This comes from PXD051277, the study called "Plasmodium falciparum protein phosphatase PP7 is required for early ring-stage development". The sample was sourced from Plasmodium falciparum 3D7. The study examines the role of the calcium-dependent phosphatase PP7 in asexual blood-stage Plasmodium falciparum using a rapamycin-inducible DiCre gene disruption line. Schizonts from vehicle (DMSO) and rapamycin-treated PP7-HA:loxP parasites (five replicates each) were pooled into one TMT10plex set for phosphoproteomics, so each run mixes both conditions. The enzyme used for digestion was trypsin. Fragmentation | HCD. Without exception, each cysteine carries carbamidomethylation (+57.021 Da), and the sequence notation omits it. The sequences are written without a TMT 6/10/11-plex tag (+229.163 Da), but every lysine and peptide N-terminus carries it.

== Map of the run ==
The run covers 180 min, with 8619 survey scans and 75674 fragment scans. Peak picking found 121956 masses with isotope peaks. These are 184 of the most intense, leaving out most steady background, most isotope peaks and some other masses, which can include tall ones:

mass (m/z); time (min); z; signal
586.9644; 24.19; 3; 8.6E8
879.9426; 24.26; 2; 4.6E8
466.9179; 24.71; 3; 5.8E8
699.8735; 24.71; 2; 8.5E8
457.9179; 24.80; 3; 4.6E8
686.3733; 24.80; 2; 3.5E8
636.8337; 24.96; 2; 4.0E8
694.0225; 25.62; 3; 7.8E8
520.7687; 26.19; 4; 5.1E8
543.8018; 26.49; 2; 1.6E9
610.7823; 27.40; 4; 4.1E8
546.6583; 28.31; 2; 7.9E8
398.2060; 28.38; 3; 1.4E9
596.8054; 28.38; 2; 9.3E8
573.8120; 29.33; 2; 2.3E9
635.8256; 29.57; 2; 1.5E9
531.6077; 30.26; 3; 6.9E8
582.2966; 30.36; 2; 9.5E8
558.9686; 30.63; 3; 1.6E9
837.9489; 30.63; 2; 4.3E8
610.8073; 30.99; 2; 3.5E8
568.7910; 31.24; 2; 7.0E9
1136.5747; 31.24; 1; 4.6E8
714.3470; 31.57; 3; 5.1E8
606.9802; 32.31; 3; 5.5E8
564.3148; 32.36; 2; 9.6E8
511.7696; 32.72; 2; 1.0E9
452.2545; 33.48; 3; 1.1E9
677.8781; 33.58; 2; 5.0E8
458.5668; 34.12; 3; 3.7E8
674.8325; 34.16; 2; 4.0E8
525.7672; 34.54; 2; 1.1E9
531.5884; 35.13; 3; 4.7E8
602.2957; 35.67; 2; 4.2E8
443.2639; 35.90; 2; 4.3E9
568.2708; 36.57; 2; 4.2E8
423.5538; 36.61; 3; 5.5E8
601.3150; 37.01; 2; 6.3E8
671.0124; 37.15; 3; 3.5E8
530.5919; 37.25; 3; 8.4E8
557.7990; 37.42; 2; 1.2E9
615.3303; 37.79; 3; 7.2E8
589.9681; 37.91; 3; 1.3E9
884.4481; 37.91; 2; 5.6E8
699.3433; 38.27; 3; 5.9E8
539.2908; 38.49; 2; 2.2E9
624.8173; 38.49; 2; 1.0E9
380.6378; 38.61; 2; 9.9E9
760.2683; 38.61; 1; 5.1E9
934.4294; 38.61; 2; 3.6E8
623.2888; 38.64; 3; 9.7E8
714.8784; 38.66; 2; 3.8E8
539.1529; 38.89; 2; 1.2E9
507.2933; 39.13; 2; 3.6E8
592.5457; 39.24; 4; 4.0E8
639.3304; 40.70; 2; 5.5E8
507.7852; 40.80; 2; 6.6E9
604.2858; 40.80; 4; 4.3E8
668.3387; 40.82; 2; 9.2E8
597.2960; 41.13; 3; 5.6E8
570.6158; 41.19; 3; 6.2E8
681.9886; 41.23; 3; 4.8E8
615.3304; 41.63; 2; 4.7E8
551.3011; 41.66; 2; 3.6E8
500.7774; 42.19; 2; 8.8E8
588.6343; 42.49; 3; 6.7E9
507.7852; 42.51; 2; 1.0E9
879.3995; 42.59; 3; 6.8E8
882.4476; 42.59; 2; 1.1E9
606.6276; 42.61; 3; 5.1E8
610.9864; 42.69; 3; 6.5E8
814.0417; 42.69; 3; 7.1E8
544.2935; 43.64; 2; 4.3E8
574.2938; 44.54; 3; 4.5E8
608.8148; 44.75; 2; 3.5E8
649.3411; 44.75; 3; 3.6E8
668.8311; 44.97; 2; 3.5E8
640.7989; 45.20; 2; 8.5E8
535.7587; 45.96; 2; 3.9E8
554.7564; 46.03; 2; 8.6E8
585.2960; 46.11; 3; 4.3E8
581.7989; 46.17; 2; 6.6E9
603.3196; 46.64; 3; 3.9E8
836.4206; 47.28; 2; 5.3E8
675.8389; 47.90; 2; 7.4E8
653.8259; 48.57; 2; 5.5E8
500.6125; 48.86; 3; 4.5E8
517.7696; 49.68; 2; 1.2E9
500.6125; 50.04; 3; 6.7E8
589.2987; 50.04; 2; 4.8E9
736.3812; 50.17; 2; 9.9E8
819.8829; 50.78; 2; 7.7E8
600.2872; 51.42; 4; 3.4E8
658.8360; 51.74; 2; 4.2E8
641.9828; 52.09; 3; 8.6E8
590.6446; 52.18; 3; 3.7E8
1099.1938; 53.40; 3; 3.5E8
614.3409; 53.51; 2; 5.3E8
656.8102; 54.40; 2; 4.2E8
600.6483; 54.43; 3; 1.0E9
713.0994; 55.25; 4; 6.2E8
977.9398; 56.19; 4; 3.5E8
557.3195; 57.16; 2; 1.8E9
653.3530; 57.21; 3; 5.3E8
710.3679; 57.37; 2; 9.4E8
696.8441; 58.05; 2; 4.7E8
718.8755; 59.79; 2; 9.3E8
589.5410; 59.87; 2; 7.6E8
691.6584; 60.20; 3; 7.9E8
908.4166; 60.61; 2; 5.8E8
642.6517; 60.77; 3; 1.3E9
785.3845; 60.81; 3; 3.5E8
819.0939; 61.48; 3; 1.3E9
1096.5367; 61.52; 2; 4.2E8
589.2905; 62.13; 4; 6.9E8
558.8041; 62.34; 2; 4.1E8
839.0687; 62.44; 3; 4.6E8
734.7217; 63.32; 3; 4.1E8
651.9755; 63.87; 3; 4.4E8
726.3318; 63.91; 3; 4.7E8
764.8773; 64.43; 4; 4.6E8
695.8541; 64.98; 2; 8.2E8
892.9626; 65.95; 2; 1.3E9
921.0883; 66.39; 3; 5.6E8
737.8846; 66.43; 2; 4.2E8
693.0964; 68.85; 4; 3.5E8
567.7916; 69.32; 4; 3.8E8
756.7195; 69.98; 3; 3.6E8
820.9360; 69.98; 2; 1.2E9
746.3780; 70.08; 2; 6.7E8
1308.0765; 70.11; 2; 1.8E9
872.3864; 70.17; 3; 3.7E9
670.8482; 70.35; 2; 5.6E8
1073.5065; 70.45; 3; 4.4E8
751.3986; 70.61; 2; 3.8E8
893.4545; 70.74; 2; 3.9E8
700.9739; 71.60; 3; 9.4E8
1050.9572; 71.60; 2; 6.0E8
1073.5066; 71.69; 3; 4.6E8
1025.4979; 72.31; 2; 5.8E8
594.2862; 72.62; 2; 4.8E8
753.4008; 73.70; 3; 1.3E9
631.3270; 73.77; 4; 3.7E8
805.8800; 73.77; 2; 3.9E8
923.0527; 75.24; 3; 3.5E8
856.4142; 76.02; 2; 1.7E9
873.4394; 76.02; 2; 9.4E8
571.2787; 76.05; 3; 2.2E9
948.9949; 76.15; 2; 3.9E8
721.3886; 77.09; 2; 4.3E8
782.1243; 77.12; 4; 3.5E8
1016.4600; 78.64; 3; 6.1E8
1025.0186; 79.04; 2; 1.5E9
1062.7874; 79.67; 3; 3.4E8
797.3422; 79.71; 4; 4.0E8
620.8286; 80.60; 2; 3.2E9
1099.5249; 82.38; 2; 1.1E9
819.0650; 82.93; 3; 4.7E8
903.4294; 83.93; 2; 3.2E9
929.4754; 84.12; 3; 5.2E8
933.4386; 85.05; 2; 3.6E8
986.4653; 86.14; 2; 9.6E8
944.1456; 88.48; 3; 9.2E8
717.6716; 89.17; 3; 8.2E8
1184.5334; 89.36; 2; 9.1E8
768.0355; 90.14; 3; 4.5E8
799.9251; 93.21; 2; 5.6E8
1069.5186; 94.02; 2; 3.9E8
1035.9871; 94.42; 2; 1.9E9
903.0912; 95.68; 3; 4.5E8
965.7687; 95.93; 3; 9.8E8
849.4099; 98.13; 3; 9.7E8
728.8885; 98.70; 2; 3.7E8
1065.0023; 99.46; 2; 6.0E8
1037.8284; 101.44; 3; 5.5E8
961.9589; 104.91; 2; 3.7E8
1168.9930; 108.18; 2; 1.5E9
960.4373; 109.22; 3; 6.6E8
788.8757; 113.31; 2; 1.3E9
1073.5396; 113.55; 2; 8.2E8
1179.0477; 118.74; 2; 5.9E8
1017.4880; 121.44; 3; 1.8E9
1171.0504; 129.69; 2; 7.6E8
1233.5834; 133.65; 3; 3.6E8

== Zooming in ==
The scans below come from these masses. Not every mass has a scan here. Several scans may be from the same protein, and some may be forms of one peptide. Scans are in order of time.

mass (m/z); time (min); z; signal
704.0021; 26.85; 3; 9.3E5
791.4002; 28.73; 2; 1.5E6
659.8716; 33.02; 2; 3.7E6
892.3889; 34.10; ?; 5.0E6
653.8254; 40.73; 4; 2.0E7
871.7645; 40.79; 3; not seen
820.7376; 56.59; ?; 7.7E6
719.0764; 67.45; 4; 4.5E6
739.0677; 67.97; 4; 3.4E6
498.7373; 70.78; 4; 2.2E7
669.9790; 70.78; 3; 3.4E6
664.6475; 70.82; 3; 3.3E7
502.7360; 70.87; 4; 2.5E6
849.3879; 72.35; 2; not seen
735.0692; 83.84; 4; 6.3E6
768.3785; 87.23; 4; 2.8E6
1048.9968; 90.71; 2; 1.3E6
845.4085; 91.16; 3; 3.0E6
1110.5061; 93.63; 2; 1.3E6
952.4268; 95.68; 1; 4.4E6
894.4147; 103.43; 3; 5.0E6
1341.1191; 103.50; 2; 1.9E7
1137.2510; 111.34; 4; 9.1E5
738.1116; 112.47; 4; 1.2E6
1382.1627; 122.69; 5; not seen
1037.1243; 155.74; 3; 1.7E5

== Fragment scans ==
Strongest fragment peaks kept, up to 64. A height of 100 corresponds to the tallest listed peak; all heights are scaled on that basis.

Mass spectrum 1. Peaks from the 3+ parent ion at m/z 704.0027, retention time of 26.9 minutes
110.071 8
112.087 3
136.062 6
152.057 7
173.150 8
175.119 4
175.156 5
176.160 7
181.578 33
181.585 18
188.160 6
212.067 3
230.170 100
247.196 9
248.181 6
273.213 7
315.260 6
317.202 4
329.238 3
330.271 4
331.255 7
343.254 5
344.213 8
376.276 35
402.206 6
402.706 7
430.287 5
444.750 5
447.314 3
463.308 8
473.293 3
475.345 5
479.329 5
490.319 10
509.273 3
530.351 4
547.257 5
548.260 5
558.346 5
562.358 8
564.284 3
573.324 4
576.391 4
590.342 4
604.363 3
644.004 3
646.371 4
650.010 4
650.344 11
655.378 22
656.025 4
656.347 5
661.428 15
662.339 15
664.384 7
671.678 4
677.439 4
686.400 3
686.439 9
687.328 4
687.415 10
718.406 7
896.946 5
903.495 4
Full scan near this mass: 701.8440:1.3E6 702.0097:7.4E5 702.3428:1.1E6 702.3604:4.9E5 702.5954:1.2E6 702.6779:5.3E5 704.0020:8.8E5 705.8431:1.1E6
Peak assignments:
| m/z | ion |
|---|---|
| 376.276 | y1 +K |
| 490.319 | y2 +N |
| 604.363 | y3 +N |
| 718.406 | y4 +N |
| 473.293 | y2-NH3 |
| 402.206 | b5-H3PO4++ |
| 112.087 | imm R-NH3 |
| 230.170 | whole tag |
| 402.706 | b5-H3PO4++ isotope |
Sequences that fit:
1) CTRSS[+79.9663]IEM[+15.9949]TNNNK picked at isotope +1	40%
2) CTRS[+79.9663]SIEM[+15.9949]TNNNK picked at isotope +1	20%
3) CT[+79.9663]RSSIEM[+15.9949]TNNNK picked at isotope +1	15%
4) none of these	25%
These differ only in where the modification sits.
Source protein: HECT-type E3 ubiquitin transferase (PF3D7_1119400, Q8IIH3), if the peptide is right

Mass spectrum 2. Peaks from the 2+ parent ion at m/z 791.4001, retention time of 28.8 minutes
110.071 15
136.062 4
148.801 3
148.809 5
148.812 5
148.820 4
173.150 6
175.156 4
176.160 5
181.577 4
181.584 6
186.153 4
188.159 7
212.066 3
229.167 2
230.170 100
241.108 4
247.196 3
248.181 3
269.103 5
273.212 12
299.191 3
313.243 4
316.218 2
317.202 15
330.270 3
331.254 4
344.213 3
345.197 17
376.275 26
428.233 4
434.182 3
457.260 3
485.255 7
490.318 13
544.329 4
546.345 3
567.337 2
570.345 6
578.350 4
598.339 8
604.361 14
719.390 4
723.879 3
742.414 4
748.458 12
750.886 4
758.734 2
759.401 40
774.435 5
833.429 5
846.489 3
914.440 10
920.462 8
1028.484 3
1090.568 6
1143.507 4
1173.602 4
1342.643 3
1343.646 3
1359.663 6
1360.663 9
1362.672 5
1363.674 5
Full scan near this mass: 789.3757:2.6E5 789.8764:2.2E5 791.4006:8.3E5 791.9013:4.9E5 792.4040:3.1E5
Peak assignments:
| m/z | ion |
|---|---|
| 376.275 | y1 +K |
| 490.318 | y2 +N |
| 604.361 | y3 +N |
| 719.390 | y4 +D |
| 833.429 | y5 +N |
| 920.462 | y6 +S |
| 1090.568 | y8 +GI |
| 345.197 | b1 +D |
| 1173.602 | y9-CH4SO |
| 428.233 | b2-CH4SO |
| 485.255 | b3-CH4SO |
| 598.339 | b4-CH4SO |
| 914.440 | b7-CH4SO |
| 1028.484 | b8-CH4SO |
| 317.202 | a1 |
| 759.401 | precursor-CH4SO++ |
| 230.170 | whole tag |
Sequences that fit:
1) DM[+15.9949]GISNDNNK	99%
Source protein: Tyrosine kinase-like protein, putative (PF3D7_0623800, C6KT74)

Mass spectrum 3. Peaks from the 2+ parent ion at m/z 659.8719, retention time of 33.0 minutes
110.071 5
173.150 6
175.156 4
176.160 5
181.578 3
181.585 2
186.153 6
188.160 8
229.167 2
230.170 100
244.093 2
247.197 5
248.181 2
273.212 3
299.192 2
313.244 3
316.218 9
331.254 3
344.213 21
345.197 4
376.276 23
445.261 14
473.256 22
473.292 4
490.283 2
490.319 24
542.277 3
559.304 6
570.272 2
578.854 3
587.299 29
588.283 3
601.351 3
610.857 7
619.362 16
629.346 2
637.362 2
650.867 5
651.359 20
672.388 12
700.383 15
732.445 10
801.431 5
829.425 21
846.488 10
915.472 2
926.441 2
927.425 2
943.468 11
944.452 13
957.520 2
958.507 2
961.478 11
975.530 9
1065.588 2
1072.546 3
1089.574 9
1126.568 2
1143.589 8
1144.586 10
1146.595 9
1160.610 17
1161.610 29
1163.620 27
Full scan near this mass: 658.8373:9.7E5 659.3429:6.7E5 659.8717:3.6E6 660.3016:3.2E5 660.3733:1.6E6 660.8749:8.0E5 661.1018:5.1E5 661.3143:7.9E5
Peak assignments:
| m/z | ion |
|---|---|
| 376.276 | y1 +K |
| 490.319 | y2 +N |
| 619.362 | y3 +E |
| 732.445 | y4 +I |
| 846.488 | y5 +N |
| 975.530 | y6 +E |
| 344.213 | b1 +N |
| 473.256 | b2 +E |
| 587.299 | b3 +N |
| 700.383 | b4 +I |
| 829.425 | b5 +E |
| 943.468 | b6 +N |
| 473.292 | y2-NH3 |
| 601.351 | y3-H2O |
| 957.520 | y6-H2O |
| 958.507 | y6-NH3 |
| 570.272 | b3-NH3 |
| 926.441 | b6-NH3 |
| 316.218 | a1 |
| 445.261 | a2 |
| 559.304 | a3 |
| 672.388 | a4 |
| 801.431 | a5 |
| 915.472 | a6 |
| 650.867 | precursor-H2O++ |
| 651.359 | precursor-NH3++ |
| 244.093 | int EN |
| 230.170 | whole tag |
Sequences that fit:
1) NENIENK	85%
2) NENLENK	15%
I/L variants: identical fragment masses.
Source protein: Uncharacterized protein (PF3D7_1129300, Q8II70)

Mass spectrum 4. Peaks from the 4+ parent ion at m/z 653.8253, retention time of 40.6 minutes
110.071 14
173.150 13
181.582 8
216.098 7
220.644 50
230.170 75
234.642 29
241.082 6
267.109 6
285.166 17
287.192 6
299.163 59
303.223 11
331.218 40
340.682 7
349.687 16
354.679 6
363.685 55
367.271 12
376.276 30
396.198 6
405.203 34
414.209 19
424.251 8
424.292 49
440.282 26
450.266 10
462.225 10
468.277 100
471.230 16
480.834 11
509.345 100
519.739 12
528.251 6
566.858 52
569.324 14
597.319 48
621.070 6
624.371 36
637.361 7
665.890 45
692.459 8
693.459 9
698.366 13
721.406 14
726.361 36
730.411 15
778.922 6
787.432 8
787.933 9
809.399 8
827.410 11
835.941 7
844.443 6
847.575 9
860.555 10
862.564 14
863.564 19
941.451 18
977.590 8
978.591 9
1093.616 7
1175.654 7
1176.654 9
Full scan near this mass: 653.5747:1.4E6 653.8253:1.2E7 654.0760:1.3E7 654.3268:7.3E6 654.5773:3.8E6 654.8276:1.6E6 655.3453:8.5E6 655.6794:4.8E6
Peak assignments:
| m/z | ion |
|---|---|
| 376.276 | y1 +K |
| 367.271 | y2++ +K |
| 847.575 | y3 +N |
| 424.292 | y3++ |
| 480.834 | y4++ +I |
| 509.345 | y5++ +G |
| 566.858 | y6++ +D |
| 624.371 | y7++ +D |
| 331.218 | b1 +T |
| 468.277 | b2 +H |
| 234.642 | b2++ |
| 597.319 | b3 +E |
| 299.163 | b3++ |
| 726.361 | b4 +E |
| 363.685 | b4++ |
| 827.410 | b5 +T |
| 414.209 | b5++ |
| 941.451 | b6 +N |
| 471.230 | b6++ |
| 528.251 | b7++ +N |
| 665.890 | y8-H3PO4++ |
| 730.411 | y9-H3PO4++ |
| 787.432 | y10-H3PO4++ |
| 450.266 | b2-H2O |
| 354.679 | b4-H2O++ |
| 809.399 | b5-H2O |
| 405.203 | b5-H2O++ |
| 462.225 | b6-H2O++ |
| 519.739 | b7-NH3++ |
| 303.223 | a1 |
| 440.282 | a2 |
| 569.324 | a3 |
| 698.366 | a4 |
| 216.098 | int TN |
| 267.109 | int HE |
| 110.071 | imm H |
| 230.170 | whole tag |
| 787.933 | y10-H3PO4++ isotope |
Sequences that fit:
1) THEETNNET[+79.9663]DDGINKK	99%
Source protein: Uncharacterized protein (PF3D7_1129300, Q8II70)

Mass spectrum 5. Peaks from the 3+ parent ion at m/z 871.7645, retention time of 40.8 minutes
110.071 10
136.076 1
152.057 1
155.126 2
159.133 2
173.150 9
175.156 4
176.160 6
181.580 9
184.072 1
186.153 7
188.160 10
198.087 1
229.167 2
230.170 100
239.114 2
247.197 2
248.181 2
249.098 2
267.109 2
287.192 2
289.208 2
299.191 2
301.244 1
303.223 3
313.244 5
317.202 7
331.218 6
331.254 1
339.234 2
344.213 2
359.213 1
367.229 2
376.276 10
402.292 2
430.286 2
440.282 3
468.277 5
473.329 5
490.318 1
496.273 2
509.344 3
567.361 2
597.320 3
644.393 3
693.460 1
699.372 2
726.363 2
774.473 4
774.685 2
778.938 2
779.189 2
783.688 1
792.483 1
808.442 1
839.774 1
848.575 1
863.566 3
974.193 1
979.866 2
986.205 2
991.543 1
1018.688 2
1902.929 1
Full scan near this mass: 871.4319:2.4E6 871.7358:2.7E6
Peak assignments:
| m/z | ion |
|---|---|
| 376.276 | y1 +K |
| 509.344 | y5++ |
| 331.218 | b1 +T |
| 468.277 | b2 +H |
| 597.320 | b3 +E |
| 726.363 | b4 +E |
| 303.223 | a1 |
| 440.282 | a2 |
| 110.071 | imm H |
| 230.170 | whole tag |
Sequences that fit:
1) THEET[+79.9663]NNETDDGINKK picked at isotope +1	35%
2) THEETNNET[+79.9663]DDGINKK picked at isotope +1	30%
3) none of these	35%
These differ only in where the modification sits.
Source protein: Uncharacterized protein (PF3D7_1129300, Q8II70), if the peptide is right

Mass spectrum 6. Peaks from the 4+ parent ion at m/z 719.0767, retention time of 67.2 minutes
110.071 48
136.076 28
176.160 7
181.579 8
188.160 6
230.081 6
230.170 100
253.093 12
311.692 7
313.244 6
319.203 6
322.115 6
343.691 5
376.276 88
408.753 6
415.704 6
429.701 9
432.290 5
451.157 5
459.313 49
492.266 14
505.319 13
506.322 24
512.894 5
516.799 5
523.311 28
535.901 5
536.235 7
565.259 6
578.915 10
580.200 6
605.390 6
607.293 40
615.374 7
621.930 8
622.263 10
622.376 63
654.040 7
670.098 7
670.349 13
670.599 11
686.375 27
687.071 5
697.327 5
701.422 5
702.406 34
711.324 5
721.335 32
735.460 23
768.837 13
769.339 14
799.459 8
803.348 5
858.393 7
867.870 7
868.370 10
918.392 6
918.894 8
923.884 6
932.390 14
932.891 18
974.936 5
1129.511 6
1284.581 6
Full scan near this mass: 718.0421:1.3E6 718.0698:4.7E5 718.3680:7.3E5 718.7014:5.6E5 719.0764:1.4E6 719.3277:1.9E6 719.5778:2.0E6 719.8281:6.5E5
Peak assignments:
| m/z | ion |
|---|---|
| 376.276 | y1 +K |
| 523.311 | y2 +M[+15.9949] |
| 686.375 | y3 +Y |
| 343.691 | y3++ |
| 799.459 | y4 +I |
| 492.266 | b2 +FD |
| 607.293 | b3 +D |
| 721.335 | b4 +N |
| 858.393 | b5 +H |
| 429.701 | b5++ |
| 1284.581 | b9 |
| 711.324 | b10++ +H |
| 768.837 | b11++ +D |
| 512.894 | b11+++ |
| 459.313 | y2-CH4SO |
| 622.376 | y3-CH4SO |
| 311.692 | y3-CH4SO++ |
| 735.460 | y4-CH4SO |
| 1129.511 | b8-H2O |
| 565.259 | b8-H2O++ |
| 803.348 | b12-H3PO4++ |
| 867.870 | b13-H3PO4++ |
| 932.390 | b14-H3PO4++ |
| 253.093 | int HD |
| 110.071 | imm H |
| 136.076 | imm Y |
| 230.170 | whole tag |
| 769.339 | b11++ isotope |
| 868.370 | b13-H3PO4++ isotope |
| 932.891 | b14-H3PO4++ isotope |
Sequences that fit:
1) FDDNHSTTHHDS[+79.9663]EEIIYM[+15.9949]K	95%
Source protein: Tyrosine kinase-like protein, putative (PF3D7_0623800, C6KT74)

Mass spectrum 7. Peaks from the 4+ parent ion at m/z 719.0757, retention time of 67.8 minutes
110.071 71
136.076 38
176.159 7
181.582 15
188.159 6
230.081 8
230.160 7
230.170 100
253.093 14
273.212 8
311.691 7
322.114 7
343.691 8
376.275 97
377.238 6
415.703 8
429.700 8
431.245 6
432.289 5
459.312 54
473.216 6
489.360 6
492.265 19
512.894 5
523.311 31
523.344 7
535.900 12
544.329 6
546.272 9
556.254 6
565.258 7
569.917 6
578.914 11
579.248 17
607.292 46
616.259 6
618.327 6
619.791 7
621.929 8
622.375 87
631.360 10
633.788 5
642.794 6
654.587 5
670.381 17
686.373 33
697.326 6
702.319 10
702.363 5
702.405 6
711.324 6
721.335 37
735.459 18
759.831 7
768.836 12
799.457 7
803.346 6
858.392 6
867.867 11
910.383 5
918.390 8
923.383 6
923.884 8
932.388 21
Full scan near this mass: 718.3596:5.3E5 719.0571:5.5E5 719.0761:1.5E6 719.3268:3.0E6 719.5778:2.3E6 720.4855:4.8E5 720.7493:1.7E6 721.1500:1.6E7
Peak assignments:
| m/z | ion |
|---|---|
| 376.275 | y1 +K |
| 523.311 | y2 +M[+15.9949] |
| 686.373 | y3 +Y |
| 343.691 | y3++ |
| 799.457 | y4 +I |
| 377.238 | b1 +F |
| 492.265 | b2 +D |
| 607.292 | b3 +D |
| 721.335 | b4 +N |
| 858.392 | b5 +H |
| 429.700 | b5++ |
| 473.216 | b6++ +S |
| 654.587 | b14+++ |
| 459.312 | y2-CH4SO |
| 622.375 | y3-CH4SO |
| 311.691 | y3-CH4SO++ |
| 735.459 | y4-CH4SO |
| 565.258 | b8-H3PO4++ |
| 633.788 | b9-H3PO4++ |
| 702.319 | b10-H3PO4++ |
| 759.831 | b11-H3PO4++ |
| 803.346 | b12-H3PO4++ |
| 867.867 | b13-H3PO4++ |
| 932.388 | b14-H3PO4++ |
| 253.093 | int HD |
| 110.071 | imm H |
| 136.076 | imm Y |
| 230.170 | whole tag |
Sequences that fit:
1) FDDNHST[+79.9663]THHDSEEIIYM[+15.9949]K	40%
2) FDDNHSTT[+79.9663]HHDSEEIIYM[+15.9949]K	30%
3) FDDNHSTTHHDS[+79.9663]EEIIYM[+15.9949]K	15%
4) FDDNHS[+79.9663]TTHHDSEEIIYM[+15.9949]K	10%
These differ only in where the modification sits.
Source protein: Tyrosine kinase-like protein, putative (PF3D7_0623800, C6KT74)

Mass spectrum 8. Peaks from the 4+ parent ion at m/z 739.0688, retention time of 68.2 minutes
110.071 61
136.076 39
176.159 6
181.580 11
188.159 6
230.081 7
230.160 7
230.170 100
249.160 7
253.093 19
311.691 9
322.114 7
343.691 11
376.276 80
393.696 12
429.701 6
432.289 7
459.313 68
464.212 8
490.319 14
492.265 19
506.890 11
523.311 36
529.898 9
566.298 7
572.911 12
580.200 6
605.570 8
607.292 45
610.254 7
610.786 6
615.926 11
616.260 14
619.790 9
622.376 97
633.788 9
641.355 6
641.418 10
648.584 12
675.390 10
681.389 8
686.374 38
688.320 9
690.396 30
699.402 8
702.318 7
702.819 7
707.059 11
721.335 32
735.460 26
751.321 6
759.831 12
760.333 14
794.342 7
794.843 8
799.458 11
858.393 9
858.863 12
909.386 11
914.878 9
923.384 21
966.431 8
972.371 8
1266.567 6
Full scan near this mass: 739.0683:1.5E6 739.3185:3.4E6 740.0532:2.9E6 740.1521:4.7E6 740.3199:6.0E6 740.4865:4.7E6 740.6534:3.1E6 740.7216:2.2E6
Compared with scan 6, the neutral mass is about 79.97 Da heavier. Shared peaks include that scan's b4, b5, b5++, y1, y2, y3, y3++ and y4.
Peak assignments:
| m/z | ion |
|---|---|
| 376.276 | y1 +K |
| 523.311 | y2 +M[+15.9949] |
| 686.374 | y3 +Y |
| 343.691 | y3++ |
| 799.458 | y4 +I |
| 492.265 | b2 +FD |
| 607.292 | b3 +D |
| 721.335 | b4 +N |
| 858.393 | b5 +H |
| 429.701 | b5++ |
| 459.313 | y2-CH4SO |
| 622.376 | y3-CH4SO |
| 311.691 | y3-CH4SO++ |
| 735.460 | y4-CH4SO |
| 464.212 | b6-H3PO4++ |
| 1266.567 | b9-H3PO4 |
| 633.788 | b9-H3PO4++ |
| 702.318 | b10-H3PO4++ |
| 759.831 | b11-H3PO4++ |
| 972.371 | b14-H3PO4++ |
| 110.071 | imm H |
| 136.076 | imm Y |
| 230.170 | whole tag |
| 702.819 | b10-H3PO4++ isotope |
| 760.333 | b11-H3PO4++ isotope |
Sequences that fit:
1) FDDNHS[+79.9663]TTHHDS[+79.9663]EEIIYM[+15.9949]K	85%
2) FDDNHST[+79.9663]THHDS[+79.9663]EEIIYM[+15.9949]K	5%
3) FDDNHSTT[+79.9663]HHDS[+79.9663]EEIIYM[+15.9949]K	5%
These differ only in where the modification sits.
Source protein: Tyrosine kinase-like protein, putative (PF3D7_0623800, C6KT74)

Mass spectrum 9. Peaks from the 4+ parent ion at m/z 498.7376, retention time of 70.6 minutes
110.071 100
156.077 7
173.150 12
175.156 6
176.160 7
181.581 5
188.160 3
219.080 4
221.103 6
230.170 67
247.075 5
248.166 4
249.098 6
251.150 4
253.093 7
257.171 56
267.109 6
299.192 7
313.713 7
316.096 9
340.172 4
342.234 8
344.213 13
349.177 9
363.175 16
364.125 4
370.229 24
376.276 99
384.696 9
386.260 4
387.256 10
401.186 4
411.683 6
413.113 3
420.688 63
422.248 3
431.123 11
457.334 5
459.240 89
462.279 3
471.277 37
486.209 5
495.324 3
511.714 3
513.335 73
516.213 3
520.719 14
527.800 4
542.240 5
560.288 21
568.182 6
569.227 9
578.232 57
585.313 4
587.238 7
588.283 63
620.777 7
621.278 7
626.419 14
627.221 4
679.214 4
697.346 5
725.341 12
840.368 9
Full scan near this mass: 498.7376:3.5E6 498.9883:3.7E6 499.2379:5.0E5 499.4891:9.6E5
Peak assignments:
| m/z | ion |
|---|---|
| 376.276 | y1 +K |
| 513.335 | y2 +H |
| 257.171 | y2++ |
| 626.419 | y3 +L |
| 313.713 | y3++ |
| 344.213 | b1 +N |
| 459.240 | b2 +D |
| 588.283 | b3 +E |
| 725.341 | b4 +H |
| 363.175 | b4++ |
| 840.368 | b5 +D |
| 420.688 | b5++ |
| 486.209 | b6++ +M |
| 627.221 | b8++ +S[+79.9663]D |
| 495.324 | y2-H2O |
| 462.279 | y6-H3PO4++ |
| 527.800 | y7-H3PO4++ |
| 585.313 | y8-H3PO4++ |
| 411.683 | b5-H2O++ |
| 520.719 | b7-H3PO4++ |
| 578.232 | b8-H3PO4++ |
| 560.288 | a3 |
| 697.346 | a4 |
| 219.080 | int DM-CO |
| 247.075 | int DM |
| 249.098 | int EH-H2O |
| 251.150 | int LH |
| 253.093 | int HD |
| 267.109 | int EH |
| 110.071 | imm H |
| 230.170 | whole tag |
Sequences that fit:
1) NDEHDMS[+79.9663]DILHK	99%
Source protein: Dihydrofolate synthase/folylpolyglutamate synthase (PF3D7_1324800, Q8IE69)

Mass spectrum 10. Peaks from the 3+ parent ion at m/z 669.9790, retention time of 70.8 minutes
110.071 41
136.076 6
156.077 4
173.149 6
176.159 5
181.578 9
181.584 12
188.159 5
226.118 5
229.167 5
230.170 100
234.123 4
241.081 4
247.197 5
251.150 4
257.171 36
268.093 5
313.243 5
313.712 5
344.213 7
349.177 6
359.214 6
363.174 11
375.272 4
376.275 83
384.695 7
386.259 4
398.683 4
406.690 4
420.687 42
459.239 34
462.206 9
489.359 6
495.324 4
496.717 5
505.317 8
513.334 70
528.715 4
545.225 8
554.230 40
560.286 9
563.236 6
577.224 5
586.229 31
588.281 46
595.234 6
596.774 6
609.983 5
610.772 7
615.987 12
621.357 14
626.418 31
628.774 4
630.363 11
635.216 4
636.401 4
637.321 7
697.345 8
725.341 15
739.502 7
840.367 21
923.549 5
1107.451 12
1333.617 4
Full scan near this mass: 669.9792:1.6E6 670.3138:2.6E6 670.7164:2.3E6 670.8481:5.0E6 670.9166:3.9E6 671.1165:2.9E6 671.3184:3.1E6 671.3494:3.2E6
Against scan 9, the neutral mass is about 15.99 Da heavier. Shared peaks include scan 9's b4++, b5, b5++, y1, y2, y2++, y3 and y3++. Shifted by that mass, divided by the ion's charge: scan 9's b8++ to 635.216.
Peak assignments:
| m/z | ion |
|---|---|
| 376.275 | y1 +K |
| 513.334 | y2 +H |
| 257.171 | y2++ |
| 626.418 | y3 +L |
| 313.712 | y3++ |
| 739.502 | y4 +I |
| 344.213 | b1 +N |
| 459.239 | b2 +D |
| 588.281 | b3 +E |
| 725.341 | b4 +H |
| 363.174 | b4++ |
| 840.367 | b5 +D |
| 420.687 | b5++ |
| 635.216 | b8++ +M[+15.9949]S[+79.9663]D |
| 495.324 | y2-H2O |
| 923.549 | y6-H3PO4 |
| 528.715 | b7-H3PO4++ |
| 586.229 | b8-H3PO4++ |
| 560.286 | a3 |
| 697.345 | a4 |
| 637.321 | precursor-H3PO4+++ |
| 251.150 | int LH |
| 110.071 | imm H |
| 230.170 | whole tag |
Sequences that fit:
1) NDEHDM[+15.9949]S[+79.9663]DILHK	99%
Source protein: Dihydrofolate synthase/folylpolyglutamate synthase (PF3D7_1324800, Q8IE69)

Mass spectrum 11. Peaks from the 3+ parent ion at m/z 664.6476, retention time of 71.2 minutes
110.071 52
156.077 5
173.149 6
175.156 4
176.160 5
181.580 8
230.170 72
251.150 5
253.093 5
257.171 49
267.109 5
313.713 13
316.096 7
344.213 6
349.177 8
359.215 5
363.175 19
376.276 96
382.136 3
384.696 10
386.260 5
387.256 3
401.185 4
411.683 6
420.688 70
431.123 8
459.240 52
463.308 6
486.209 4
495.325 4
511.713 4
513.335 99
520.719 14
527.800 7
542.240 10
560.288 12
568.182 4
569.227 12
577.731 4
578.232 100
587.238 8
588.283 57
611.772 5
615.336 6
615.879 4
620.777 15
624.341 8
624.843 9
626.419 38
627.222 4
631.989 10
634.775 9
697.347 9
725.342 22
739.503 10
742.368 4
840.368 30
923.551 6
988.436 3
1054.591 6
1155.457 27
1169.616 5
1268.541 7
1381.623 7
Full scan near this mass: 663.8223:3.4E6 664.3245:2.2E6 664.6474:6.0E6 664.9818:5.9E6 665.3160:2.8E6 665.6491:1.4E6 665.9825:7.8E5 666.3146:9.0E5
The same neutral mass as scan 9, at another charge. Shared peaks include scan 9's b5++, b6++, b8++, y1, y2, y2++, y3 and y3++.
Peak assignments:
| m/z | ion |
|---|---|
| 376.276 | y1 +K |
| 513.335 | y2 +H |
| 257.171 | y2++ |
| 626.419 | y3 +L |
| 313.713 | y3++ |
| 739.503 | y4 +I |
| 344.213 | b1 +N |
| 459.240 | b2 +D |
| 588.283 | b3 +E |
| 725.342 | b4 +H |
| 363.175 | b4++ |
| 840.368 | b5 +D |
| 420.688 | b5++ |
| 486.209 | b6++ +M |
| 627.222 | b8++ +S[+79.9663]D |
| 495.325 | y2-H2O |
| 923.551 | y6-H3PO4 |
| 1054.591 | y7-H3PO4 |
| 527.800 | y7-H3PO4++ |
| 1169.616 | y8-H3PO4 |
| 411.683 | b5-H2O++ |
| 520.719 | b7-H3PO4++ |
| 1155.457 | b8-H3PO4 |
| 578.232 | b8-H3PO4++ |
| 1268.541 | b9-H3PO4 |
| 634.775 | b9-H3PO4++ |
| 1381.623 | b10-H3PO4 |
| 560.288 | a3 |
| 697.347 | a4 |
| 631.989 | precursor-H3PO4+++ |
| 251.150 | int LH |
| 253.093 | int HD |
| 267.109 | int EH |
| 382.136 | int DEH |
| 110.071 | imm H |
| 230.170 | whole tag |
Sequences that fit:
1) NDEHDMS[+79.9663]DILHK	99%
Source protein: Dihydrofolate synthase/folylpolyglutamate synthase (PF3D7_1324800, Q8IE69)

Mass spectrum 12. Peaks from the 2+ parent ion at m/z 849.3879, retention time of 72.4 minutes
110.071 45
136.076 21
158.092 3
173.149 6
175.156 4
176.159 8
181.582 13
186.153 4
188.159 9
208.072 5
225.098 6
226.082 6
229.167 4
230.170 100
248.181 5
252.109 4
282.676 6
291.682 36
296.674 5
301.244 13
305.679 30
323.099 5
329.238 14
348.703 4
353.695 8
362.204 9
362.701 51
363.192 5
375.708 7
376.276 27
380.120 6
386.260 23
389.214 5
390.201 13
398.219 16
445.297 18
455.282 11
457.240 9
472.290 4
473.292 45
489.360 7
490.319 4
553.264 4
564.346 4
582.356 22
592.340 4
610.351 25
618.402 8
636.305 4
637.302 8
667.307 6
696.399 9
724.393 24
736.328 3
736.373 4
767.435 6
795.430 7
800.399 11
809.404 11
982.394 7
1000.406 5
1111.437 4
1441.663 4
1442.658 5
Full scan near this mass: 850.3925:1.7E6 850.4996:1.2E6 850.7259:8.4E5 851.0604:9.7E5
Peak assignments:
| m/z | ion |
|---|---|
| 376.276 | y1 +K |
| 489.360 | y2 +I |
| 618.402 | y3 +E |
| 390.201 | b1 +C |
| 553.264 | b2 +Y |
| 667.307 | b3 +N |
| 736.328 | b4-H3PO4 |
| 982.394 | b6-H3PO4 |
| 1111.437 | b7-H3PO4 |
| 362.204 | a1 |
| 800.399 | precursor-H3PO4++ |
| 136.076 | imm Y |
| 230.170 | whole tag |
Sequences that fit:
1) CYNS[+79.9663]MDEIK	90%
Source protein: HECT-type E3 ubiquitin transferase (PF3D7_1119400, Q8IIH3)

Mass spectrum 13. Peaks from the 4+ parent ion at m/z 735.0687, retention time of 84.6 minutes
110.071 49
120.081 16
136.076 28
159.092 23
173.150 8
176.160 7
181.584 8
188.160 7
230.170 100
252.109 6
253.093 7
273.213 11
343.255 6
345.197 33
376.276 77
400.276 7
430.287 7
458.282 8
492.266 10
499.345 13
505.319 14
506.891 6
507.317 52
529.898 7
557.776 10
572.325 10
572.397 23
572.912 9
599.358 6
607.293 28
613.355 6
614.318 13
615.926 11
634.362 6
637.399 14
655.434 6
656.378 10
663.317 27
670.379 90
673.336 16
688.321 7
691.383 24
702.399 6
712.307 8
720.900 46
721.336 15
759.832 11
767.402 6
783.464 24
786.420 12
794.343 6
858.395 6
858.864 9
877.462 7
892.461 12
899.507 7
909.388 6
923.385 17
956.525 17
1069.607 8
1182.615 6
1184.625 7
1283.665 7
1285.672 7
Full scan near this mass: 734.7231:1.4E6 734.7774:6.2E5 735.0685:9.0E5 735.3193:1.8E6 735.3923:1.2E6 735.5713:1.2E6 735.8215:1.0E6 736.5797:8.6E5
Peak assignments:
| m/z | ion |
|---|---|
| 376.276 | y1 +K |
| 507.317 | y2 +M |
| 670.379 | y3 +Y |
| 783.464 | y4 +I |
| 492.266 | b2 +FD |
| 607.293 | b3 +D |
| 721.336 | b4 +N |
| 858.395 | b5 +H |
| 759.832 | b11-H3PO4++ |
| 110.071 | imm H |
| 120.081 | imm F |
| 136.076 | imm Y |
| 230.170 | whole tag |
Sequences that fit:
1) FDDNHS[+79.9663]TTHHDS[+79.9663]EEIIYMK	40%
2) FDDNHST[+79.9663]THHDS[+79.9663]EEIIYMK	20%
3) FDDNHSTT[+79.9663]HHDS[+79.9663]EEIIYMK	20%
4) FDDNHS[+79.9663]T[+79.9663]THHDSEEIIYMK	5%
These differ only in where the modification sits.
Source protein: Tyrosine kinase-like protein, putative (PF3D7_0623800, C6KT74)

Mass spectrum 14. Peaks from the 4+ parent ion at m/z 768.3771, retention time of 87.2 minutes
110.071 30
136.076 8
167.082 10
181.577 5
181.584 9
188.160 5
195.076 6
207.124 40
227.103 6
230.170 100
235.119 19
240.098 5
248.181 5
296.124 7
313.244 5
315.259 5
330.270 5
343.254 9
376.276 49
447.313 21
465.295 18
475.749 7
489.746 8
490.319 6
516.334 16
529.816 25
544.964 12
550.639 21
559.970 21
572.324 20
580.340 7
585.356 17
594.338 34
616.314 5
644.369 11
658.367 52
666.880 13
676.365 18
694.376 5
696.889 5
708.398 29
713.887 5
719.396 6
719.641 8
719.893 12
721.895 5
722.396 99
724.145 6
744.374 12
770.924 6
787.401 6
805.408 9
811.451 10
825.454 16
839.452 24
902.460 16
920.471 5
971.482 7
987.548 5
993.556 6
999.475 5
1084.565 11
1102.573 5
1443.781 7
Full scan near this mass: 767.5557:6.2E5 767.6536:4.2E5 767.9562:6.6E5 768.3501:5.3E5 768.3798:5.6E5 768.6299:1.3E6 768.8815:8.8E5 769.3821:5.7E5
Peak assignments:
| m/z | ion |
|---|---|
| 376.276 | y1 +K |
| 447.313 | y2 +A |
| 343.254 | b1 +I |
| 572.324 | b3 +ND |
| 465.295 | b4++ +K |
| 529.816 | b5++ +E |
| 594.338 | b6++ +E |
| 658.367 | b7++ +Q |
| 1443.781 | b8 +Q |
| 722.396 | b8++ |
| 770.924 | b9++ +P |
| 839.452 | b10++ +H |
| 559.970 | b10+++ |
| 1084.565 | b14++ |
| 516.334 | y3-H3PO4 |
| 676.365 | y4-H3PO4 |
| 805.408 | y5-H3PO4 |
| 902.460 | y6-H3PO4 |
| 713.887 | b8-NH3++ |
| 315.259 | a1 |
| 207.124 | int PH-CO |
| 227.103 | int PE |
| 235.119 | int PH |
| 110.071 | imm H |
| 230.170 | whole tag |
Sequences that fit:
1) INDKEEQQPHILS[+79.9663]PECS[+79.9663]AK	99%
Source protein: Tyrosine kinase-like protein, putative (PF3D7_0623800, C6KT74)

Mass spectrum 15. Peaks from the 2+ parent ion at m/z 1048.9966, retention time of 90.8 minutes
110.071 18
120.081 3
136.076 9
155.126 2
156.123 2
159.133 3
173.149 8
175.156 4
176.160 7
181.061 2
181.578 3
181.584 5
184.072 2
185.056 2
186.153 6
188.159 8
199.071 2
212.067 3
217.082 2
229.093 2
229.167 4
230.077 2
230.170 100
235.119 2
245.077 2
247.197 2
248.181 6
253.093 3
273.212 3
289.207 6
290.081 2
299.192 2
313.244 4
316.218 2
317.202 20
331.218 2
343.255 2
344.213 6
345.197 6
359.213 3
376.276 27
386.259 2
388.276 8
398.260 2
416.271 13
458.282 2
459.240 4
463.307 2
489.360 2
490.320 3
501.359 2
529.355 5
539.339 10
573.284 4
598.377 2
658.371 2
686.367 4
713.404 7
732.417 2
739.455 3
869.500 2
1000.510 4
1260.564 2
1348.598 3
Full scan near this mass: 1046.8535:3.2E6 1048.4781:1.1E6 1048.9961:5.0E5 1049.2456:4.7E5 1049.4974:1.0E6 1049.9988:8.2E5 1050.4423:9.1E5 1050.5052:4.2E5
Peak assignments:
| m/z | ion |
|---|---|
| 376.276 | y1 +K |
| 539.339 | y2 +Y |
| 739.455 | y4 +SI |
| 317.202 | b1 +S |
| 416.271 | b2 +V |
| 529.355 | b3 +I |
| 398.260 | b2-H2O |
| 598.377 | b4-H3PO4 |
| 713.404 | b5-H3PO4 |
| 1260.564 | b9-H3PO4 |
| 289.207 | a1 |
| 388.276 | a2 |
| 501.359 | a3 |
| 136.076 | imm Y |
| 230.170 | whole tag |
Sequences that fit:
1) SVIS[+79.9663]DECEESIYK	98%
Source protein: GPN-loop GTPase 3 (PF3D7_1349800, Q8IDK1)

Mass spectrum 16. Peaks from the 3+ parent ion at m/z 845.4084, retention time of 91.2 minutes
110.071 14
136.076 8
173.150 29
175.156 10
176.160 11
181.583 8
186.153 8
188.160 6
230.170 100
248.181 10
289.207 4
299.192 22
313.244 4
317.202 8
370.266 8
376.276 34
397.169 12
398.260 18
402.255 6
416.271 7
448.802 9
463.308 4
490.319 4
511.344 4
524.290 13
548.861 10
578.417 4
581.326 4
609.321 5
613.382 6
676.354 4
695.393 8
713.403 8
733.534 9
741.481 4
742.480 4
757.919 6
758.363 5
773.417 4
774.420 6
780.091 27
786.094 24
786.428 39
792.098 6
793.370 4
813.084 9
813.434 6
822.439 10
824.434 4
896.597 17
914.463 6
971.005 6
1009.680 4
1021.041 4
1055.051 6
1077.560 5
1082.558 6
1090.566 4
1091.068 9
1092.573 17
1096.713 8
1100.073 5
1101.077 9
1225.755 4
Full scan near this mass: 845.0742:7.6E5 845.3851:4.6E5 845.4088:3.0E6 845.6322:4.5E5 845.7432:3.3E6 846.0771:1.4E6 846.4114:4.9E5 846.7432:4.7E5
Peak assignments:
| m/z | ion |
|---|---|
| 376.276 | y1 +K |
| 733.534 | y2 +K |
| 896.597 | y3 +Y |
| 448.802 | y3++ |
| 1009.680 | y4 +I |
| 1096.713 | y5 +S |
| 548.861 | y5++ |
| 1225.755 | y6 +E |
| 613.382 | y6++ |
| 757.919 | y8++ +CE |
| 822.439 | y9++ +E |
| 397.169 | b1 +S[+79.9663] |
| 609.321 | b3 +VI |
| 813.434 | y9-H2O++ |
| 914.463 | y11-H3PO4++ |
| 971.005 | y12-H3PO4++ |
| 398.260 | b2-H3PO4 |
| 511.344 | b3-H3PO4 |
| 793.370 | b5-H3PO4 |
| 581.326 | a3 |
| 136.076 | imm Y |
| 230.170 | whole tag |
Sequences that fit:
1) S[+79.9663]VIS[+79.9663]DECEESIYKK	99%
Source protein: GPN-loop GTPase 3 (PF3D7_1349800, Q8IDK1)

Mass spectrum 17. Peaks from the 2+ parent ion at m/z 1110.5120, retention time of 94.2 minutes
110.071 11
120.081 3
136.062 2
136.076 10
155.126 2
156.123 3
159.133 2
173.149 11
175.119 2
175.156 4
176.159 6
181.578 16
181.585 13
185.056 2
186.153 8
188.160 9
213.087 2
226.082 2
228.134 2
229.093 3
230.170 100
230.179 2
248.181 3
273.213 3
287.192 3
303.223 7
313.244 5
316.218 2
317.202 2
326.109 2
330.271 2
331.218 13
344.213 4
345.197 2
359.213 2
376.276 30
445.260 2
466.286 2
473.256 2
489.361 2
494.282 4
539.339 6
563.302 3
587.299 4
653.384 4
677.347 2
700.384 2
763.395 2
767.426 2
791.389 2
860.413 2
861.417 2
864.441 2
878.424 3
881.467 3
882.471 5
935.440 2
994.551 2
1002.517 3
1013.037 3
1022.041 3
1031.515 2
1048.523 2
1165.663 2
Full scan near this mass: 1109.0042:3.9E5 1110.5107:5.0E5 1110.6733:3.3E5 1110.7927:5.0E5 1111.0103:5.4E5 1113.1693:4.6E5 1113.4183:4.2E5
Peak assignments:
| m/z | ion |
|---|---|
| 376.276 | y1 +K |
| 539.339 | y2 +Y |
| 653.384 | y3 +N |
| 767.426 | y4 +N |
| 881.467 | y5 +N |
| 994.551 | y6 +I |
| 331.218 | b1 +T |
| 494.282 | b2 +Y |
| 864.441 | y5-NH3 |
| 563.302 | b3-H3PO4 |
| 677.347 | b4-H3PO4 |
| 791.389 | b5-H3PO4 |
| 303.223 | a1 |
| 466.286 | a2 |
| 136.076 | imm Y |
| 230.170 | whole tag |
Sequences that fit:
1) TYS[+79.9663]NNS[+79.9663]GLINNNYK	99%
Source protein: Ribonuclease P protein subunit p29, putative (PF3D7_0627900, C6KTB5)

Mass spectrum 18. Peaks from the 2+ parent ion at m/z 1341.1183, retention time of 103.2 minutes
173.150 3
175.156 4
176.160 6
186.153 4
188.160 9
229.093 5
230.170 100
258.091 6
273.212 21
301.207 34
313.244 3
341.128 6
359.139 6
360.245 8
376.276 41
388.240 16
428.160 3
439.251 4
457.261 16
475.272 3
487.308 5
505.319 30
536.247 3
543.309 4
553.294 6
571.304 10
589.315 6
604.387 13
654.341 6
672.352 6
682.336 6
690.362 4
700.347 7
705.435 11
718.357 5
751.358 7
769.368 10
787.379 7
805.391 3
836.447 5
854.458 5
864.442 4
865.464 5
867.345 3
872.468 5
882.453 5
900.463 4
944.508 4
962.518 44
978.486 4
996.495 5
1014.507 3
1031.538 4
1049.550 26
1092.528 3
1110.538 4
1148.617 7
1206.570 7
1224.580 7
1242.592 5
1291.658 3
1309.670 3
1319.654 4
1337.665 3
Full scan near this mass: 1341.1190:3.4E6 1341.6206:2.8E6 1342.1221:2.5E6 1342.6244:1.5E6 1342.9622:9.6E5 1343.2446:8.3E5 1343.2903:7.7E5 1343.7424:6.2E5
Peak assignments:
| m/z | ion |
|---|---|
| 376.276 | y1 +K |
| 505.319 | y2 +E |
| 604.387 | y3 +V |
| 705.435 | y4 +T |
| 865.464 | y5 +C |
| 962.518 | y6 +P |
| 301.207 | b1 +A |
| 388.240 | b2 +S |
| 475.272 | b3 +S |
| 589.315 | b4 +N |
| 718.357 | b5 +E |
| 487.308 | y2-H2O |
| 944.508 | y6-H2O |
| 1031.538 | y7-H3PO4 |
| 457.261 | b3-H2O |
| 571.304 | b4-H2O |
| 700.347 | b5-H2O |
| 787.379 | b6-H3PO4 |
| 867.345 | b6-H2O |
| 900.463 | b7-H3PO4 |
| 1014.507 | b8-H3PO4 |
| 1242.592 | b10-H3PO4 |
| 273.212 | a1 |
| 360.245 | a2 |
| 690.362 | a5 |
| 229.093 | int NN |
| 258.091 | int PC |
| 341.128 | int PCT-H2O |
| 359.139 | int PCT |
| 230.170 | whole tag |
Sequences that fit:
1) ASSNES[+79.9663]LNNNLVS[+79.9663]PCTVEK	98%
Source protein: Tyrosine kinase-like protein, putative (PF3D7_0623800, C6KT74)

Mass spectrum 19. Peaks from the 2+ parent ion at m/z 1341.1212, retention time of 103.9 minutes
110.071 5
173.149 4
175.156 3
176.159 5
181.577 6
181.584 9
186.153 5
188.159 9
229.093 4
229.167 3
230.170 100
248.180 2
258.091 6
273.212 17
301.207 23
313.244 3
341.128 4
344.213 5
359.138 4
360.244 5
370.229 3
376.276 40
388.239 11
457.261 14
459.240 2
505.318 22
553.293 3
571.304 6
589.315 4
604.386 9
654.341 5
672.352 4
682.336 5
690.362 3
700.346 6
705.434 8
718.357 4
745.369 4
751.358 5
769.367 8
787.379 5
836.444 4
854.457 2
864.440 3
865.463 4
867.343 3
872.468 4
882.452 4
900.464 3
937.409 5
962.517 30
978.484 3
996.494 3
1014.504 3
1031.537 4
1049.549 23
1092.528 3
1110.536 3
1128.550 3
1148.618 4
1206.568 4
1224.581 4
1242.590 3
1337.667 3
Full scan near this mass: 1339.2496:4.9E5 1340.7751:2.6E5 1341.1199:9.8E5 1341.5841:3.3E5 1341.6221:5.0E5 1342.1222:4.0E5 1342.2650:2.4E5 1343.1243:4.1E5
Same precursor as scan 18. The peaks in common include that scan's b4, b5, y1, y2, y3, y4, y5 and y6.
Peak assignments:
| m/z | ion |
|---|---|
| 376.276 | y1 +K |
| 505.318 | y2 +E |
| 604.386 | y3 +V |
| 705.434 | y4 +T |
| 865.463 | y5 +C |
| 962.517 | y6 +P |
| 301.207 | b1 +A |
| 388.239 | b2 +S |
| 589.315 | b4 +SN |
| 718.357 | b5 +E |
| 1031.537 | y7-H3PO4 |
| 370.229 | b2-H2O |
| 457.261 | b3-H2O |
| 571.304 | b4-H2O |
| 700.346 | b5-H2O |
| 787.379 | b6-H3PO4 |
| 867.343 | b6-H2O |
| 900.464 | b7-H3PO4 |
| 1014.504 | b8-H3PO4 |
| 1128.550 | b9-H3PO4 |
| 1242.590 | b10-H3PO4 |
| 273.212 | a1 |
| 360.244 | a2 |
| 690.362 | a5 |
| 229.093 | int NN |
| 258.091 | int PC |
| 341.128 | int PCT-H2O |
| 359.138 | int PCT |
| 230.170 | whole tag |
Sequences that fit:
1) ASSNES[+79.9663]LNNNLVS[+79.9663]PCTVEK	70%
2) ASS[+79.9663]NESLNNNLVS[+79.9663]PCTVEK	30%
These differ only in where the modification sits.
Source protein: Tyrosine kinase-like protein, putative (PF3D7_0623800, C6KT74)

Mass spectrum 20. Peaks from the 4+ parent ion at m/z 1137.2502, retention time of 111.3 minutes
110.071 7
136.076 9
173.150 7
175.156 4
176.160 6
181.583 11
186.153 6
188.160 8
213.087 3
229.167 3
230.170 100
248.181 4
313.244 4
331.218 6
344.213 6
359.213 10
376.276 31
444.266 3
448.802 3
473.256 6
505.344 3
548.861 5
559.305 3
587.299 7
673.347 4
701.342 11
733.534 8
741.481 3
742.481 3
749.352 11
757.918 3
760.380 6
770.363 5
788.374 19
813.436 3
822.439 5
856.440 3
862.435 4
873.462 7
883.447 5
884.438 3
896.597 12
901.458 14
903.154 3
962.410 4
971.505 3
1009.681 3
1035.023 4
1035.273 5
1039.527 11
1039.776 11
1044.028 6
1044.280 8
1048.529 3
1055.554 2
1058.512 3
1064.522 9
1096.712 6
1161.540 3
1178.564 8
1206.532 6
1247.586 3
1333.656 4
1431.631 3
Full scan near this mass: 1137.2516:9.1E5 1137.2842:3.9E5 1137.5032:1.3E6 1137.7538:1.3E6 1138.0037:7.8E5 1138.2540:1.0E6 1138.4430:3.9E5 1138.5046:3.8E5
Against scan 16, this peptide measures about 2011.77 Da heavier. The peaks in common include that scan's y2, y3, y3++, y4, y5, y5++, y8++ and y9++.
Peak assignments:
| m/z | ion |
|---|---|
| 376.276 | y1 +K |
| 733.534 | y2 +K |
| 896.597 | y3 +Y |
| 448.802 | y3++ |
| 1009.681 | y4 +I |
| 505.344 | y4++ |
| 1096.712 | y5 +S |
| 548.861 | y5++ |
| 757.918 | y8++ +CEE |
| 822.439 | y9++ +E |
| 359.213 | b1 +E |
| 473.256 | b2 +N |
| 587.299 | b3 +N |
| 701.342 | b4 +N |
| 788.374 | b5 +S |
| 901.458 | b6 +I |
| 1064.522 | b7 +Y |
| 1178.564 | b8 +N |
| 813.436 | y9-H2O++ |
| 770.363 | b5-H2O |
| 883.447 | b6-H2O |
| 884.438 | b6-NH3 |
| 1161.540 | b8-NH3 |
| 1247.586 | b9-H3PO4 |
| 331.218 | a1 |
| 559.305 | a3 |
| 673.347 | a4 |
| 760.380 | a5 |
| 873.462 | a6 |
| 136.076 | imm Y |
| 230.170 | whole tag |
Sequences that fit:
1) ENNNSIYNS[+79.9663]S[+79.9663]DEQKS[+79.9663]VIS[+79.9663]DECEESIYKK	90%
Source protein: GPN-loop GTPase 3 (PF3D7_1349800, Q8IDK1)

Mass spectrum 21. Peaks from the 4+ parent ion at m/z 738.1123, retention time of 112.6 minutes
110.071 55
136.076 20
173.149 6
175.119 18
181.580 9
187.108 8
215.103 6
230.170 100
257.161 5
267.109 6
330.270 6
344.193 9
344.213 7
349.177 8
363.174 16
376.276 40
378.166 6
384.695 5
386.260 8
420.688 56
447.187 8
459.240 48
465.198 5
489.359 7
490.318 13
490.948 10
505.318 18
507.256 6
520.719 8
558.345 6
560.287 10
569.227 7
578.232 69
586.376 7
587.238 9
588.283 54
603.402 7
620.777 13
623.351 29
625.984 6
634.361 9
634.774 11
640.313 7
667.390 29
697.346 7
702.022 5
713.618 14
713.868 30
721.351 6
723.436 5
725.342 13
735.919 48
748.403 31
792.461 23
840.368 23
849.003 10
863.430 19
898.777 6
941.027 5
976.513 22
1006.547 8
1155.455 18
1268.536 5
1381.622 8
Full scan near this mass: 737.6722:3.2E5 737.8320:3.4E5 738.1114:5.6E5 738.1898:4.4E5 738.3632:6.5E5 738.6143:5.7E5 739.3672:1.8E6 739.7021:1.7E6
Compared with scan 9, the neutral mass is about 957.50 Da heavier. Shared peaks include that scan's b1, b2, b3, b4, b4++, b5, b5++ and y1. Shifted by that mass, divided by the ion's charge: scan 9's y2++ to 735.919 (y8++ here), y3++ to 792.461 (y9++ here).
Peak assignments:
| m/z | ion |
|---|---|
| 376.276 | y1 +K |
| 505.318 | y2 +E |
| 634.361 | y3 +E |
| 748.403 | y4 +N |
| 863.430 | y5 +N[+0.9840] |
| 976.513 | y6 +I |
| 667.390 | y7++ +K |
| 735.919 | y8++ +H |
| 490.948 | y8+++ |
| 792.461 | y9++ +L |
| 849.003 | y10++ +I |
| 344.213 | b1 +N |
| 459.240 | b2 +D |
| 588.283 | b3 +E |
| 725.342 | b4 +H |
| 363.174 | b4++ |
| 840.368 | b5 +D |
| 420.688 | b5++ |
| 941.027 | y12-H3PO4++ |
| 1006.547 | y13-H3PO4++ |
| 520.719 | b7-H3PO4++ |
| 1155.455 | b8-H3PO4 |
| 578.232 | b8-H3PO4++ |
| 1268.536 | b9-H3PO4 |
| 634.774 | b9-H3PO4++ |
| 1381.622 | b10-H3PO4 |
| 560.287 | a3 |
| 697.346 | a4 |
| 713.618 | precursor-H3PO4++++ |
| 267.109 | int EH |
| 586.376 | int KIN[+0.9840] |
| 723.436 | int HKIN[+0.9840] |
| 110.071 | imm H |
| 230.170 | whole tag |
| 713.868 | precursor-H3PO4++++ isotope |
Sequences that fit:
1) NDEHDMS[+79.9663]DILHKIN[+0.9840]NEEK	90%
Source protein: Dihydrofolate synthase/folylpolyglutamate synthase (PF3D7_1324800, Q8IE69)

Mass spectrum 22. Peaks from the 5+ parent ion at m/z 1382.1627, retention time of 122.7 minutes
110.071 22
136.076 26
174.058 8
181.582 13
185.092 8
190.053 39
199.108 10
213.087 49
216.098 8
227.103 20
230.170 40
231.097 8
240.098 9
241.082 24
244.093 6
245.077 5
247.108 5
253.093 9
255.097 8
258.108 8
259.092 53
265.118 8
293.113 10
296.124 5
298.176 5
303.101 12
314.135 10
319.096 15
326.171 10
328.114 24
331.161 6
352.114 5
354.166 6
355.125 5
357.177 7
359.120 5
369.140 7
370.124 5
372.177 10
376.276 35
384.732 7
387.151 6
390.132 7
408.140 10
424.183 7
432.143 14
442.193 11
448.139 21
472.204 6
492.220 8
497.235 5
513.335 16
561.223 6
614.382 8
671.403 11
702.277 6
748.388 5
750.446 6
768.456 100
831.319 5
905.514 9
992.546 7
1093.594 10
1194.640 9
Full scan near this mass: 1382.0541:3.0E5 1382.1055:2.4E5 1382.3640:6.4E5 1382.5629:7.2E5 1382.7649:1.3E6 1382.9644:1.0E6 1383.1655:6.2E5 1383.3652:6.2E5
Peak assignments: none
Sequences that fit: unidentified

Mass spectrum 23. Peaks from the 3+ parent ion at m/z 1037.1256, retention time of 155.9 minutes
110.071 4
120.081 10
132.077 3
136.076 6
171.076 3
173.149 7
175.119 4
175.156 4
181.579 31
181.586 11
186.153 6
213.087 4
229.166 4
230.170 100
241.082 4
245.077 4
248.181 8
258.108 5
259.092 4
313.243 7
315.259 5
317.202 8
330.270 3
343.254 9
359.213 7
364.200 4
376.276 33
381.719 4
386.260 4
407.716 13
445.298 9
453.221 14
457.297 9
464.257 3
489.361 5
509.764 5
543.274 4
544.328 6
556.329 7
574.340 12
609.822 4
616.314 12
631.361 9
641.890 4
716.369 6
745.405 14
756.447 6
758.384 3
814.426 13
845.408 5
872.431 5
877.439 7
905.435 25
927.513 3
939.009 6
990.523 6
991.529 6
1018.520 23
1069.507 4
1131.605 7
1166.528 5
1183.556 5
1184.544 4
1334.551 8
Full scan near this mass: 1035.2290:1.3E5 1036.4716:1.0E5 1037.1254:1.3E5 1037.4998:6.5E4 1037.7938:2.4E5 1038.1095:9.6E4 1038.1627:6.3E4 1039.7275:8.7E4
Peak assignments:
| m/z | ion |
|---|---|
| 376.276 | y1 +K |
| 543.274 | y2 +S[+79.9663] |
| 343.254 | b1 +I |
| 457.297 | b2 +N |
| 544.328 | b3 +S |
| 631.361 | b4 +S |
| 745.405 | b5 +N |
| 905.435 | b6 +C |
| 1018.520 | b7 +L |
| 1131.605 | b8 +I |
| 445.298 | y2-H3PO4 |
| 574.340 | y3-H3PO4 |
| 315.259 | a1 |
| 877.439 | a6 |
| 990.523 | a7 |
| 230.170 | whole tag |
| 991.529 | a7 isotope |
Sequences that fit:
1) INSSNCLISS[+79.9663]TLINT[+79.9663]NNSDES[+79.9663]K	15%
2) INSSNCLISSTLINT[+79.9663]NNS[+79.9663]DES[+79.9663]K	15%
3) INSSNCLISS[+79.9663]TLINTNNS[+79.9663]DES[+79.9663]K	15%
4) INSSNCLISST[+79.9663]LINT[+79.9663]NNSDES[+79.9663]K	15%
5) none of these	40%
These differ only in where the modification sits.
Source protein: Tyrosine kinase-like protein, putative (PF3D7_0623800, C6KT74), if the peptide is right

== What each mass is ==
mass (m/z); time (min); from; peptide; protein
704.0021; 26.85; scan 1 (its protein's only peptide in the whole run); CTRSS[+79.9663]IEM[+15.9949]TNNNK picked at isotope +1 (only a guess); HECT-type E3 ubiquitin transferase (Q8IIH3), if the peptide is right (rests on one peptide)
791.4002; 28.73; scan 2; DM[+15.9949]GISNDNNK; Tyrosine kinase-like protein, putative (C6KT74)
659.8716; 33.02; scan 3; NENIENK; Uncharacterized protein (Q8II70)
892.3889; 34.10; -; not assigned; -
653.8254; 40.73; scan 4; THEETNNET[+79.9663]DDGINKK; Uncharacterized protein (Q8II70)
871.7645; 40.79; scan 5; THEET[+79.9663]NNETDDGINKK picked at isotope +1 (only a guess); Uncharacterized protein (Q8II70), if the peptide is right
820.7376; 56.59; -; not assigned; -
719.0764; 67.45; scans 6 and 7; FDDNHSTTHHDS[+79.9663]EEIIYM[+15.9949]K; Tyrosine kinase-like protein, putative (C6KT74)
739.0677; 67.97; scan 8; FDDNHS[+79.9663]TTHHDS[+79.9663]EEIIYM[+15.9949]K (site uncertain); Tyrosine kinase-like protein, putative (C6KT74)
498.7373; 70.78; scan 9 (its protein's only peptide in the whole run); NDEHDMS[+79.9663]DILHK; Dihydrofolate synthase/folylpolyglutamate synthase (Q8IE69) (rests on one peptide)
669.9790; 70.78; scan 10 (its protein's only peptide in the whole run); NDEHDM[+15.9949]S[+79.9663]DILHK; Dihydrofolate synthase/folylpolyglutamate synthase (Q8IE69) (rests on one peptide)
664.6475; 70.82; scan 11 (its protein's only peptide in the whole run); NDEHDMS[+79.9663]DILHK; Dihydrofolate synthase/folylpolyglutamate synthase (Q8IE69) (rests on one peptide)
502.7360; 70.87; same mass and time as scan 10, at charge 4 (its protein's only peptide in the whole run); NDEHDM[+15.9949]S[+79.9663]DILHK; Dihydrofolate synthase/folylpolyglutamate synthase (Q8IE69) (rests on one peptide)
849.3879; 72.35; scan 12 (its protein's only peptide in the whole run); CYNS[+79.9663]MDEIK; HECT-type E3 ubiquitin transferase (Q8IIH3) (rests on one peptide)
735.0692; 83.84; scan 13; FDDNHS[+79.9663]TTHHDS[+79.9663]EEIIYMK (site uncertain); Tyrosine kinase-like protein, putative (C6KT74)
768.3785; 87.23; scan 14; INDKEEQQPHILS[+79.9663]PECS[+79.9663]AK; Tyrosine kinase-like protein, putative (C6KT74)
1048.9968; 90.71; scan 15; SVIS[+79.9663]DECEESIYK; GPN-loop GTPase 3 (Q8IDK1)
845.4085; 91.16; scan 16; S[+79.9663]VIS[+79.9663]DECEESIYKK; GPN-loop GTPase 3 (Q8IDK1)
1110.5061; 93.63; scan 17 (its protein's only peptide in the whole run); TYS[+79.9663]NNS[+79.9663]GLINNNYK; Ribonuclease P protein subunit p29, putative (C6KTB5) (rests on one peptide)
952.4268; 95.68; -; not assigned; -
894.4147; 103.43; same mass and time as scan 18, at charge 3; ASSNES[+79.9663]LNNNLVS[+79.9663]PCTVEK; Tyrosine kinase-like protein, putative (C6KT74)
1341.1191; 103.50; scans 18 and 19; ASSNES[+79.9663]LNNNLVS[+79.9663]PCTVEK; Tyrosine kinase-like protein, putative (C6KT74)
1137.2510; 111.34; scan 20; ENNNSIYNS[+79.9663]S[+79.9663]DEQKS[+79.9663]VIS[+79.9663]DECEESIYKK; GPN-loop GTPase 3 (Q8IDK1)
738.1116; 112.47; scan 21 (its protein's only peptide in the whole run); NDEHDMS[+79.9663]DILHKIN[+0.9840]NEEK; Dihydrofolate synthase/folylpolyglutamate synthase (Q8IE69) (rests on one peptide)
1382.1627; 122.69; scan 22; not assigned; -
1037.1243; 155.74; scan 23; INSSNCLISS[+79.9663]TLINT[+79.9663]NNSDES[+79.9663]K (only a guess); Tyrosine kinase-like protein, putative (C6KT74), if the peptide is right

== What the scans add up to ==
- Scans 2, 6, 7, 8, 13, 14, 18 and 19: 4 peptides of Tyrosine kinase-like protein, putative (PF3D7_0623800, C6KT74). These scans cover residues 1389-1398, 1797-1815, 2027-2045 and 2152-2170 of its 2404 residues. Scan 23 may belong here too.
- Scans 3 and 4: 2 peptides of Uncharacterized protein (PF3D7_1129300, Q8II70). These scans cover residues 160-166 and 1301-1316 of its 1846 residues. Scan 5 may belong here too.
- Scans 9, 10, 11 and 21: 2 peptides of Dihydrofolate synthase/folylpolyglutamate synthase (PF3D7_1324800, Q8IE69). These scans cover residues 36-53 of its 522 residues.
- Scans 15, 16 and 20: 3 peptides of GPN-loop GTPase 3 (PF3D7_1349800, Q8IDK1). These scans cover residues 327-354 of its 439 residues.